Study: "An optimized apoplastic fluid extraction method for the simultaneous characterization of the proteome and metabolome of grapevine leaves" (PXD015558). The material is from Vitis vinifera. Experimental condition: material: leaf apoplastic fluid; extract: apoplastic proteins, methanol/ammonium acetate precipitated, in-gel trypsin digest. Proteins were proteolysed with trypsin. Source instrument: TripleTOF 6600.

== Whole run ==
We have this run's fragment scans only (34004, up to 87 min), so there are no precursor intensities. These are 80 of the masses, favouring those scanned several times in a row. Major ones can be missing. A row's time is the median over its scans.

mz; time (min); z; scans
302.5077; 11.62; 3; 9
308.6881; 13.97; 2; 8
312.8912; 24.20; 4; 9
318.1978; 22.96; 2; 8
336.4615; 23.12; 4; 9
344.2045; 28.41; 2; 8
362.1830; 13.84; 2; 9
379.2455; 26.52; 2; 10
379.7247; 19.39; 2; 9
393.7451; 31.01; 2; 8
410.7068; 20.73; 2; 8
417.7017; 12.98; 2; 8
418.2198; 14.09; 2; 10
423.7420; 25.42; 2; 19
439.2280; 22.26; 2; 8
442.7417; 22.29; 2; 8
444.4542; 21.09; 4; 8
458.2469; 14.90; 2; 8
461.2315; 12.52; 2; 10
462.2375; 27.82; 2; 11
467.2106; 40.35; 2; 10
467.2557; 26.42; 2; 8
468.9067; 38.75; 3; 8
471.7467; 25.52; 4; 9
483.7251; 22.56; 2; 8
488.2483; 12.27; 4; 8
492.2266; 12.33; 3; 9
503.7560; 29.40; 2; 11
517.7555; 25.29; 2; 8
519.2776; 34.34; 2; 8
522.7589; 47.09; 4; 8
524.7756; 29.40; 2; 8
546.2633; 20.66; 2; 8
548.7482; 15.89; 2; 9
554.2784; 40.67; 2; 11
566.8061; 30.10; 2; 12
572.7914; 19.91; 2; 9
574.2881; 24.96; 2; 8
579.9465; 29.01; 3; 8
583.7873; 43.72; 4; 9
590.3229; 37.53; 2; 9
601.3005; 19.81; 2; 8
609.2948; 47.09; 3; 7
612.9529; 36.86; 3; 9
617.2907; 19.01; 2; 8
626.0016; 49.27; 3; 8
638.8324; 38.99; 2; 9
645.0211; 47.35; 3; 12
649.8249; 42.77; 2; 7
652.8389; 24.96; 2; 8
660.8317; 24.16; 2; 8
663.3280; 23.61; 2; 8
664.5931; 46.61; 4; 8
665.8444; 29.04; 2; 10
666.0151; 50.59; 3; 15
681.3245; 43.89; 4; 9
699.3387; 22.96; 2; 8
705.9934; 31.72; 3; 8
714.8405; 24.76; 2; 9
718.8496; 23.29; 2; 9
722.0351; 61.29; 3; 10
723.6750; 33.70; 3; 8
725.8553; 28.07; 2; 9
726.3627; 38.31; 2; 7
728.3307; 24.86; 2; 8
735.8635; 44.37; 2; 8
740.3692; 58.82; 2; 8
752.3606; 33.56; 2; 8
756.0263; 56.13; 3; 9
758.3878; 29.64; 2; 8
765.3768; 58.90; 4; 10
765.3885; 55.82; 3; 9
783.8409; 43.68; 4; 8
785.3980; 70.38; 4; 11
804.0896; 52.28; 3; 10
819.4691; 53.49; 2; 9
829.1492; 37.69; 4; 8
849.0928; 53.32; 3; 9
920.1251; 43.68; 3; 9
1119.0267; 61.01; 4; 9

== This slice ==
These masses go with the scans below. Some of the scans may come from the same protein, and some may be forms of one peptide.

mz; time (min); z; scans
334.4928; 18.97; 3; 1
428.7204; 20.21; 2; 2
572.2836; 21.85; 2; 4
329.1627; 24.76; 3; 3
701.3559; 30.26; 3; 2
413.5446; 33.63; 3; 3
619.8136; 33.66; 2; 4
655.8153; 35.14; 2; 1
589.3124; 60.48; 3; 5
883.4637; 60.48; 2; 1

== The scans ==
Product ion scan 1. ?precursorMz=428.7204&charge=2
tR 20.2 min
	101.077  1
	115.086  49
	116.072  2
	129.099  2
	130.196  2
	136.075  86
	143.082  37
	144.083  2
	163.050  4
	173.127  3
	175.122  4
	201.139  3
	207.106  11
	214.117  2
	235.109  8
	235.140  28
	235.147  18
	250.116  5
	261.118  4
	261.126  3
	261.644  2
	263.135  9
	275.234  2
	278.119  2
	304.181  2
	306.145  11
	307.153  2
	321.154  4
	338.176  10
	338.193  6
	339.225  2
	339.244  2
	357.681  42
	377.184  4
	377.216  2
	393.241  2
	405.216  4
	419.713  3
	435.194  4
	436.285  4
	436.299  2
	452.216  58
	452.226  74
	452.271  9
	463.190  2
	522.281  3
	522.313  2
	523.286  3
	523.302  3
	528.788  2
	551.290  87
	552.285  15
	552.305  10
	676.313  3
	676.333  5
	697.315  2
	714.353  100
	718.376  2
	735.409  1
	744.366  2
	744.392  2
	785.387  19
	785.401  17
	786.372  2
Identified fragments: 115.086 (a2), 136.075 (Imm-Y), 143.082 (b2), 144.083 (b2 iso1), 175.122 (y1), 214.117 (int(VN)), 235.109 (int(AY)), 235.140 (int(YV-CO)), 263.135 (int(YV)), 306.145 (b3), 307.153 (b3 iso1), 321.154 (y2-NH3), 338.176 (y2), 357.681 (y5(2+)), 377.184 (int(YVN)), 377.216 (a4), 405.216 (b4), 419.713 (p-H2O(2+)), 435.194 (y3-NH3), 452.226 (y3), 551.290 (y4), 552.285 (y4 iso1), 697.315 (y5-NH3), 714.353 (y5), 785.387 (y6)
Proposed peptide: AAYVNYR [0.99]
From: FAD-binding PCMH-type domain-containing protein (VITISV_003756, A5BZS5)

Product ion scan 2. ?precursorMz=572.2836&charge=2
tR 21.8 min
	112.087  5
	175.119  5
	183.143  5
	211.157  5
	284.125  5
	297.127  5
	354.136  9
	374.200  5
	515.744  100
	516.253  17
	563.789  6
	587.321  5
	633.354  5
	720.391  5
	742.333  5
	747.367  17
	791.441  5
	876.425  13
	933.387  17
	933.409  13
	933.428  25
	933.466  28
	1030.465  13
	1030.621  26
Identified fragments: 112.087 (Imm-R-NH3), 175.119 (y1), 183.143 (a2), 284.125 (int(PGE)), 515.744 (y9(2+)), 516.253 (y9(2+) iso1), 563.789 (p-NH3(2+)), 587.321 (y5), 742.333 (b7), 747.367 (y6), 876.425 (y7), 933.428 (y8), 1030.465 (y9)
Proposed peptide: LPGEC[Carbamidomethyl]NANIR [0.99]
From: Non-specific lipid-transfer protein (VitviT2T_019089, A0ABY9CZG2)

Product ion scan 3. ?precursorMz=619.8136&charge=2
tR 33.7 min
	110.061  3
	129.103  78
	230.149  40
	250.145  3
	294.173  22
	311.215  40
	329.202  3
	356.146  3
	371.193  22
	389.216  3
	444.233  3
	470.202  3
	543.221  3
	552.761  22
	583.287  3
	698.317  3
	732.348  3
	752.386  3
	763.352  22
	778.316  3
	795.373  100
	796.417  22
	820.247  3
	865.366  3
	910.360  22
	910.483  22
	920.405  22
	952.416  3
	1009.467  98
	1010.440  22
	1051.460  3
Identified fragments: 230.149 (b2), 444.233 (b4), 583.287 (y4), 698.317 (y5), 795.373 (y6), 1009.467 (y8)
Proposed peptide: TKVDPDNFFR [0.90]
From: FAD-binding PCMH-type domain-containing protein (VITISV_003756, A5BZS5)

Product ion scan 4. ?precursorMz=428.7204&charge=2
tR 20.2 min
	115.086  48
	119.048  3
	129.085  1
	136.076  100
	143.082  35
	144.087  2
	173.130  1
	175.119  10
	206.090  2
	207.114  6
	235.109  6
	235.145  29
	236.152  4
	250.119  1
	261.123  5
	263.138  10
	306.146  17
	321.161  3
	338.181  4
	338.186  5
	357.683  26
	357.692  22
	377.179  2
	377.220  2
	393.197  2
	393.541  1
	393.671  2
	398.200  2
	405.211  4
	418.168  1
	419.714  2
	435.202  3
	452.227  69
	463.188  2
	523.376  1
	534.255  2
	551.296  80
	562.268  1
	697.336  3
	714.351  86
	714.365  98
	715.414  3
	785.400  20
The same precursor as scan 1 and at about the same time. The peaks in common include scan 1's b4, y1, y2, y3, y4, y5, y5(2+) and y6.
Identified fragments: 115.086 (a2), 136.076 (Imm-Y), 143.082 (b2), 144.087 (b2 iso1), 175.119 (y1), 207.114 (int(AY-CO)), 235.109 (int(AY)), 235.145 (int(YV-CO)), 236.152 (int(YV-CO) iso1), 263.138 (int(YV)), 306.146 (b3), 321.161 (y2-NH3), 338.181 (y2), 357.683 (y5(2+)), 377.179 (int(YVN)), 377.220 (a4), 393.197 (y6(2+)), 405.211 (b4), 419.714 (p-H2O(2+)), 435.202 (y3-NH3), 452.227 (y3), 534.255 (y4-NH3), 551.296 (y4), 697.336 (y5-NH3), 714.351 (y5), 785.400 (y6)
Proposed peptide: AAYVNYR [0.99]
From: FAD-binding PCMH-type domain-containing protein (VITISV_003756, A5BZS5)

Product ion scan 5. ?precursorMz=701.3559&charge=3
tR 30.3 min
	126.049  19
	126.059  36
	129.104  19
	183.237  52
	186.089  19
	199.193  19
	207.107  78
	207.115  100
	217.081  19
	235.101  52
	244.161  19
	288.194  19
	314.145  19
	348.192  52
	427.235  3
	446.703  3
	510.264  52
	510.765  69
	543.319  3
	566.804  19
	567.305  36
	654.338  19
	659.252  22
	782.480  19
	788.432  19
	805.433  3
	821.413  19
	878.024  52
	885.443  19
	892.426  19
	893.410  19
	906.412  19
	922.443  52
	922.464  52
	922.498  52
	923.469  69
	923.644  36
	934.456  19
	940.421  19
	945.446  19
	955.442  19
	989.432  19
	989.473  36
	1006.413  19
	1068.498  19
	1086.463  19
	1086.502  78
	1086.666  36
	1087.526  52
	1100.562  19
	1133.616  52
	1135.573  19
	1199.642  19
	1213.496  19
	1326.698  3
Identified fragments: 129.104 (y1-H2O), 207.115 (a2), 235.101 (b2), 314.145 (int(GQQ)), 348.192 (b3), 427.235 (int(LGQQ)), 446.703 (y8(2+)), 654.338 (b12(2+)), 821.413 (y15(2+)), 892.426 (y8), 934.456 (y17(2+)), 989.473 (y9), 1068.498 (y10-H2O), 1086.502 (y10)
Proposed peptide: SFLLGQQNKPPPAC[Carbamidomethyl]C[Carbamidomethyl]TGVK [0.90]
From: Non-specific lipid-transfer protein (VitviT2T_019089, A0ABY9CZG2)

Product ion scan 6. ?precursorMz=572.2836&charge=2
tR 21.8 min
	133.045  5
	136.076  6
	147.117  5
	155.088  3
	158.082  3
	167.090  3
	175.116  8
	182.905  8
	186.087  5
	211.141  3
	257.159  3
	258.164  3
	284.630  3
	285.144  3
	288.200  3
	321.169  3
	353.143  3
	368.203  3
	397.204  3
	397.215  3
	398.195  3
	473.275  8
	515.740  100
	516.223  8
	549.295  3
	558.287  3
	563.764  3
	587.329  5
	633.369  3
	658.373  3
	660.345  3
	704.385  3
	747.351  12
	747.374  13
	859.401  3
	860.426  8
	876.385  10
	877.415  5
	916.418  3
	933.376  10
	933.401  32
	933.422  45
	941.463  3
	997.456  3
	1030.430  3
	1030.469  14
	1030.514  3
Same precursor as scan 2 and at about the same time. The peaks in common include that scan's y1, y5, y6, y8, y9 and y9(2+).
Identified fragments: 175.116 (y1), 186.087 (int(NA)), 211.141 (b2), 288.200 (y2), 397.204 (b4), 473.275 (y4), 515.740 (y9(2+)), 563.764 (p-NH3(2+)), 587.329 (y5), 747.351 (y6), 876.385 (y7), 916.418 (y8-NH3), 933.422 (y8), 1030.469 (y9)
Proposed peptide: LPGEC[Carbamidomethyl]NANIR [0.99]
From: Non-specific lipid-transfer protein (VitviT2T_019089, A0ABY9CZG2)

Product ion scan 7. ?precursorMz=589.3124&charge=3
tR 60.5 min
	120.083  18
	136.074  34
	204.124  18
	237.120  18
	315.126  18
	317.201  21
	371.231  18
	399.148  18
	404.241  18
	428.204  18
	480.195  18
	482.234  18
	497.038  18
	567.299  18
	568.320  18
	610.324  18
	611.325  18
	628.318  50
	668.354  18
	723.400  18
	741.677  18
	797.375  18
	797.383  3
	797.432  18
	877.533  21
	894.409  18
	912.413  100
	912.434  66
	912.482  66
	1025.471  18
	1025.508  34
Identified fragments: 136.074 (Imm-Y), 204.124 (y2), 315.126 (int(GEQ)), 371.231 (b4), 404.241 (y4), 428.204 (int(LGEQ)), 567.299 (y5), 610.324 (b6-H2O), 611.325 (b6-NH3), 628.318 (b6), 668.354 (y6), 723.400 (b7-H2O), 797.383 (y7), 894.409 (y8-H2O), 912.434 (y8), 1025.508 (y9)
Proposed peptide: LSLGEQILDETYSLGK [0.99]
From: Protein EXORDIUM (VitviT2T_027232, A0ABY9DPQ8)

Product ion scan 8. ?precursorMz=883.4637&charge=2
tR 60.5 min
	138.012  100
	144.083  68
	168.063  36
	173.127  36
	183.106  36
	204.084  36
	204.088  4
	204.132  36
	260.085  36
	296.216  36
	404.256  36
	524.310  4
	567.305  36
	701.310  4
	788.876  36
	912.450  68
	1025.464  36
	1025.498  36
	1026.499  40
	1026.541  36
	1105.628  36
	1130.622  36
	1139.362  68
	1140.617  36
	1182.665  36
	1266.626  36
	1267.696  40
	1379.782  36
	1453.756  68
Same neutral mass as scan 7, at another charge and at about the same time. The peaks in common include that scan's y5, y8 and y9.
Identified fragments: 173.127 (a2), 183.106 (b2-H2O), 204.132 (y2), 404.256 (y4), 567.305 (y5), 912.450 (y8), 1025.498 (y9), 1026.499 (y9 iso1), 1266.626 (y11)
Proposed peptide: LSLGEQILDETYSLGK [0.90]
From: Protein EXORDIUM (VitviT2T_027232, A0ABY9DPQ8)

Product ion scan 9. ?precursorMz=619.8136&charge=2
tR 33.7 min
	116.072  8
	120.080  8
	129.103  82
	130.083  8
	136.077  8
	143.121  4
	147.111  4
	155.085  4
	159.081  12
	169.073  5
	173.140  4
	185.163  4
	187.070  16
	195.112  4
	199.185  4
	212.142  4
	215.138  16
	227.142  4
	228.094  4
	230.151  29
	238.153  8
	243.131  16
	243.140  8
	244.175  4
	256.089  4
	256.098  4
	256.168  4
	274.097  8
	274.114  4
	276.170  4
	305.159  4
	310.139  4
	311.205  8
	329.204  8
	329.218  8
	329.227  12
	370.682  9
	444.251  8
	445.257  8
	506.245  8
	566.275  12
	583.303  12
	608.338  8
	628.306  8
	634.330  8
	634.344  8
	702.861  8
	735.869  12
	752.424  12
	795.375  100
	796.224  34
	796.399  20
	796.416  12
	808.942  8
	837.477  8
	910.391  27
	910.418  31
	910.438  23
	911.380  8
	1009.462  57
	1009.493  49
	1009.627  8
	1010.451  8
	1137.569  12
The same precursor as scan 3 and at about the same time. The peaks in common include scan 3's b2, y6 and y8.
Identified fragments: 120.080 (Imm-F), 212.142 (b2-H2O), 230.151 (b2), 305.159 (y2-NH3), 311.205 (b3-H2O), 329.218 (b3), 444.251 (b4), 566.275 (y4-NH3), 583.303 (y4), 795.375 (y6), 910.418 (y7), 1009.462 (y8), 1010.451 (y8 iso1), 1137.569 (y9)
Proposed peptide: TKVDPDNFFR [0.99]
From: FAD-binding PCMH-type domain-containing protein (VITISV_003756, A5BZS5)

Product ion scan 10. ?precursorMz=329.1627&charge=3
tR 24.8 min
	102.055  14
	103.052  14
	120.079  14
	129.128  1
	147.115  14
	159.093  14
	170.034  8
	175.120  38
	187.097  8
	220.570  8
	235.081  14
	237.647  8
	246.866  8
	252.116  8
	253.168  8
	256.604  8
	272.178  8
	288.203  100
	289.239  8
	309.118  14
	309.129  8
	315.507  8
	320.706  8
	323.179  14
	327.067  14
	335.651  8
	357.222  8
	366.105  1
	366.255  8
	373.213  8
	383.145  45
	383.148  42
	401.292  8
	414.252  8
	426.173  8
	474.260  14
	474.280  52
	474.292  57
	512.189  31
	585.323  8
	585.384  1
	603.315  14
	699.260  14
Identified fragments: 102.055 (Imm-E), 159.093 (Imm-W), 175.120 (y1), 235.081 (b2-NH3), 237.647 (y3(2+)), 252.116 (b2), 256.604 (b4(2+)), 288.203 (y2), 383.148 (b3), 474.280 (y3), 512.189 (b4), 585.323 (y4-H2O), 603.315 (y4)
Proposed peptide: NHMEWIR [0.99]
From: FAD-binding PCMH-type domain-containing protein (VITISV_003756, A5BZS5)

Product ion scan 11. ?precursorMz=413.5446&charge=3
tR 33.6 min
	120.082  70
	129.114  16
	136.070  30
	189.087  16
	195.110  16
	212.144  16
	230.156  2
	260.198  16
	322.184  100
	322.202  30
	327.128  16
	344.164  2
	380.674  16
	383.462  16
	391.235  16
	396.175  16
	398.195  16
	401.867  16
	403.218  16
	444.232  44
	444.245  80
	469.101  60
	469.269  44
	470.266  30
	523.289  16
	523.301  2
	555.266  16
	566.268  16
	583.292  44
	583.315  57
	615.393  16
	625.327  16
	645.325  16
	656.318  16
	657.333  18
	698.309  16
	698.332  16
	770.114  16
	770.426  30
Same neutral mass as scan 3, at another charge and at about the same time. Recurring here: scan 3's b2, y4 and y5.
Identified fragments: 120.082 (Imm-F), 129.114 (Imm-R), 212.144 (b2-H2O), 230.156 (b2), 322.184 (y2), 327.128 (int(PDN)), 398.195 (y6(2+)), 444.245 (b4), 469.269 (y3), 523.289 (b5-H2O), 566.268 (y4-NH3), 583.292 (y4), 656.318 (b6), 698.332 (y5)
Proposed peptide: TKVDPDNFFR [0.99]
From: FAD-binding PCMH-type domain-containing protein (VITISV_003756, A5BZS5)

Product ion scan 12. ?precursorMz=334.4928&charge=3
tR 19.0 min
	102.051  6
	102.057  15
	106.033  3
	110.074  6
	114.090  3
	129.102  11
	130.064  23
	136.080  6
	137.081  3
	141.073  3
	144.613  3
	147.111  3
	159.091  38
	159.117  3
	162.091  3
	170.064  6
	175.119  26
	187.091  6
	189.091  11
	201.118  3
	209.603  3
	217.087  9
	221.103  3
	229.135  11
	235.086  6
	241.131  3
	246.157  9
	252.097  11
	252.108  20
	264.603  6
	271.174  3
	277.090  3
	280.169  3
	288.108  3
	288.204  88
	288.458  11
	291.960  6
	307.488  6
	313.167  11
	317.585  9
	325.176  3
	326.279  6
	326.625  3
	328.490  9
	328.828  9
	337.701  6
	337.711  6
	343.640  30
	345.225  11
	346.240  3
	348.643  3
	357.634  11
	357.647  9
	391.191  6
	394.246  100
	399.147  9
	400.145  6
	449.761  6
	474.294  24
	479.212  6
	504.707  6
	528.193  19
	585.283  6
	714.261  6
Against scan 10, the neutral mass is about 15.99 Da heavier. Shared peaks include that scan's b2, y1 and y2. Shifted by that mass, divided by the ion's charge: scan 10's b3 to 399.147, b4 to 528.193, b4(2+) to 264.603.
Identified fragments: 102.057 (Imm-E), 110.074 (Imm-H), 159.091 (Imm-W), 175.119 (y1), 229.135 (y3-NH3(2+)), 235.086 (b2-NH3), 252.108 (b2), 264.603 (b4(2+)), 271.174 (y2-NH3), 277.090 (int(M[Oxidation]E)), 288.204 (y2), 313.167 (p-CH4SO(3+)), 328.490 (p-H2O(3+)), 328.828 (p-NH3(3+)), 348.643 (b5-H2O(2+)), 357.634 (b5(2+)), 399.147 (b3), 474.294 (y3), 528.193 (b4), 714.261 (b5)
Proposed peptide: NHM[Oxidation]EWIR [0.99]
From: FAD-binding PCMH-type domain-containing protein (VITISV_003756, A5BZS5)

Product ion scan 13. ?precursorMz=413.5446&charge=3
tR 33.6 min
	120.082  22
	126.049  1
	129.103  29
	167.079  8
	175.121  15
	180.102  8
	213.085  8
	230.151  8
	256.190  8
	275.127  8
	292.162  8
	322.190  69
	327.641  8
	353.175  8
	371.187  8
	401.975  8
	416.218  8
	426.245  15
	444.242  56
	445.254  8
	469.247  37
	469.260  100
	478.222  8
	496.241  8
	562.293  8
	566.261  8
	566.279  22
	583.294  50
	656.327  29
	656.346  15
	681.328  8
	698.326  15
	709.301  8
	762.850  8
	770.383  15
The same precursor as scan 11 and at about the same time. Shared peaks include that scan's b2, b4, b6, y2, y3, y4 and y5.
Identified fragments: 120.082 (Imm-F), 175.121 (y1), 213.085 (int(DP)), 230.151 (b2), 292.162 (y4(2+)), 322.190 (y2), 426.245 (b4-H2O), 444.242 (b4), 469.260 (y3), 496.241 (y8-H2O(2+)), 566.279 (y4-NH3), 583.294 (y4), 656.327 (b6), 681.328 (y5-NH3), 698.326 (y5), 770.383 (b7)
Proposed peptide: TKVDPDNFFR [0.99]
From: FAD-binding PCMH-type domain-containing protein (VITISV_003756, A5BZS5)

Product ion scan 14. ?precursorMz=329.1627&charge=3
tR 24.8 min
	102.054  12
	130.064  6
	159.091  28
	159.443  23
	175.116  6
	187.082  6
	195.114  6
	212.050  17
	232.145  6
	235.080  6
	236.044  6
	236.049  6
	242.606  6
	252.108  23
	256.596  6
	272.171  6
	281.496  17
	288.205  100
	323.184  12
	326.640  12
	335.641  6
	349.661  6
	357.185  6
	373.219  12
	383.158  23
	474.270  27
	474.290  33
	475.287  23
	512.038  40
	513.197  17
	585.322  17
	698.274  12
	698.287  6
The same precursor as scan 10 and at about the same time. The peaks in common include scan 10's b2, b3, b4(2+), y1, y2 and y3.
Identified fragments: 102.054 (Imm-E), 159.091 (Imm-W), 175.116 (y1), 235.080 (b2-NH3), 252.108 (b2), 256.596 (b4(2+)), 288.205 (y2), 383.158 (b3), 474.290 (y3), 585.322 (y4-H2O), 698.274 (b5)
Proposed peptide: NHMEWIR [0.98]
From: FAD-binding PCMH-type domain-containing protein (VITISV_003756, A5BZS5)

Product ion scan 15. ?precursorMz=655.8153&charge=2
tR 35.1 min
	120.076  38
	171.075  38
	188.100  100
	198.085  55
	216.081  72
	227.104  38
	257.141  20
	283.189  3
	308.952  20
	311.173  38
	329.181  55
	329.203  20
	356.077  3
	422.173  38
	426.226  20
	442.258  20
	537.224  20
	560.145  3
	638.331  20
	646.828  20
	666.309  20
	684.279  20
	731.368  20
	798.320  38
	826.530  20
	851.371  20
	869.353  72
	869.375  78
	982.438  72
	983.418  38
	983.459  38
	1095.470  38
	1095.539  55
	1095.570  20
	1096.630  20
Identified fragments: 188.100 (a2), 198.085 (b2-H2O), 311.173 (b3-H2O), 329.181 (b3), 422.173 (y3), 442.258 (b4), 684.279 (y5), 798.320 (y6), 869.353 (y7), 982.438 (y8), 1095.539 (y9)
Proposed peptide: NTIIANFDC[Carbamidomethyl]SR [0.99]
From: Non-specific lipid-transfer protein (VitviT2T_019089, A0ABY9CZG2)

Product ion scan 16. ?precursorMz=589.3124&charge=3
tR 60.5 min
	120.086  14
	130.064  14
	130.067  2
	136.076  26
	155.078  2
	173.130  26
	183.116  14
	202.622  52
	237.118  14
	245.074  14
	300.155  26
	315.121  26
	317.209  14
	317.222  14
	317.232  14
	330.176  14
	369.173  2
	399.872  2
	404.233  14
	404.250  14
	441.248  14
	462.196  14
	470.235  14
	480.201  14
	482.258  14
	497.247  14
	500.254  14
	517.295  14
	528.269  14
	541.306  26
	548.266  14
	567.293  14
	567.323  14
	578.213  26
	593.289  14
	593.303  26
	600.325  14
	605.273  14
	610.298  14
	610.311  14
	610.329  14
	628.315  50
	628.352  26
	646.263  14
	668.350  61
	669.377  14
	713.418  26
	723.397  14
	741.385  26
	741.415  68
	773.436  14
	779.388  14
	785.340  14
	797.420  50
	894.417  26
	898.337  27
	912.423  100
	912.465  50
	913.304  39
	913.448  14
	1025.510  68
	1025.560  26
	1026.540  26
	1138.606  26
The same precursor as scan 7 and at about the same time. Shared peaks include that scan's b6, y4, y6, y8 and y9.
Identified fragments: 136.076 (Imm-Y), 173.130 (a2), 183.116 (b2-H2O), 202.622 (y4(2+)), 245.074 (int(DE)), 300.155 (int(LGE)), 317.222 (y3), 404.250 (y4), 482.258 (b5-H2O), 500.254 (b5), 567.323 (y5), 600.325 (a6), 610.311 (b6-H2O), 628.315 (b6), 668.350 (y6), 713.418 (a7), 723.397 (b7-H2O), 741.415 (b7), 779.388 (y7-H2O), 797.420 (y7), 894.417 (y8-H2O), 912.423 (y8), 1025.510 (y9), 1138.606 (y10)
Proposed peptide: LSLGEQILDETYSLGK [0.99]
From: Protein EXORDIUM (VitviT2T_027232, A0ABY9DPQ8)

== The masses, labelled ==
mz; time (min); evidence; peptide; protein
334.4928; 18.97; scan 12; NHM[Oxidation]EWIR; FAD-binding PCMH-type domain-containing protein (A5BZS5)
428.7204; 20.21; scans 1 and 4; AAYVNYR; FAD-binding PCMH-type domain-containing protein (A5BZS5)
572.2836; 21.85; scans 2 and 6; LPGEC[Carbamidomethyl]NANIR; Non-specific lipid-transfer protein (A0ABY9CZG2)
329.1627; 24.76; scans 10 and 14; NHMEWIR; FAD-binding PCMH-type domain-containing protein (A5BZS5)
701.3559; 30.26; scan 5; SFLLGQQNKPPPAC[Carbamidomethyl]C[Carbamidomethyl]TGVK; Non-specific lipid-transfer protein (A0ABY9CZG2)
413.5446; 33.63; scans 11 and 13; TKVDPDNFFR; FAD-binding PCMH-type domain-containing protein (A5BZS5)
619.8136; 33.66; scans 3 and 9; TKVDPDNFFR; FAD-binding PCMH-type domain-containing protein (A5BZS5)
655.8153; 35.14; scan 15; NTIIANFDC[Carbamidomethyl]SR; Non-specific lipid-transfer protein (A0ABY9CZG2)
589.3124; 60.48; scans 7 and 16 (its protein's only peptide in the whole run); LSLGEQILDETYSLGK; Protein EXORDIUM (A0ABY9DPQ8) (rests on one peptide)
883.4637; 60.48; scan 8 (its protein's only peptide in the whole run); LSLGEQILDETYSLGK; Protein EXORDIUM (A0ABY9DPQ8) (rests on one peptide)

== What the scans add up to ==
- Scans 1, 3, 4, 9, 10, 11, 12, 13 and 14: 3 peptides of FAD-binding PCMH-type domain-containing protein (VITISV_003756, A5BZS5). These scans cover residues 445-451, 467-473 and 510-519 of its 539 residues.
- Scans 2, 5, 6 and 15: 3 peptides of Non-specific lipid-transfer protein (VitviT2T_019089, A0ABY9CZG2). These scans cover residues 51-69 and 107-127 of its 129 residues.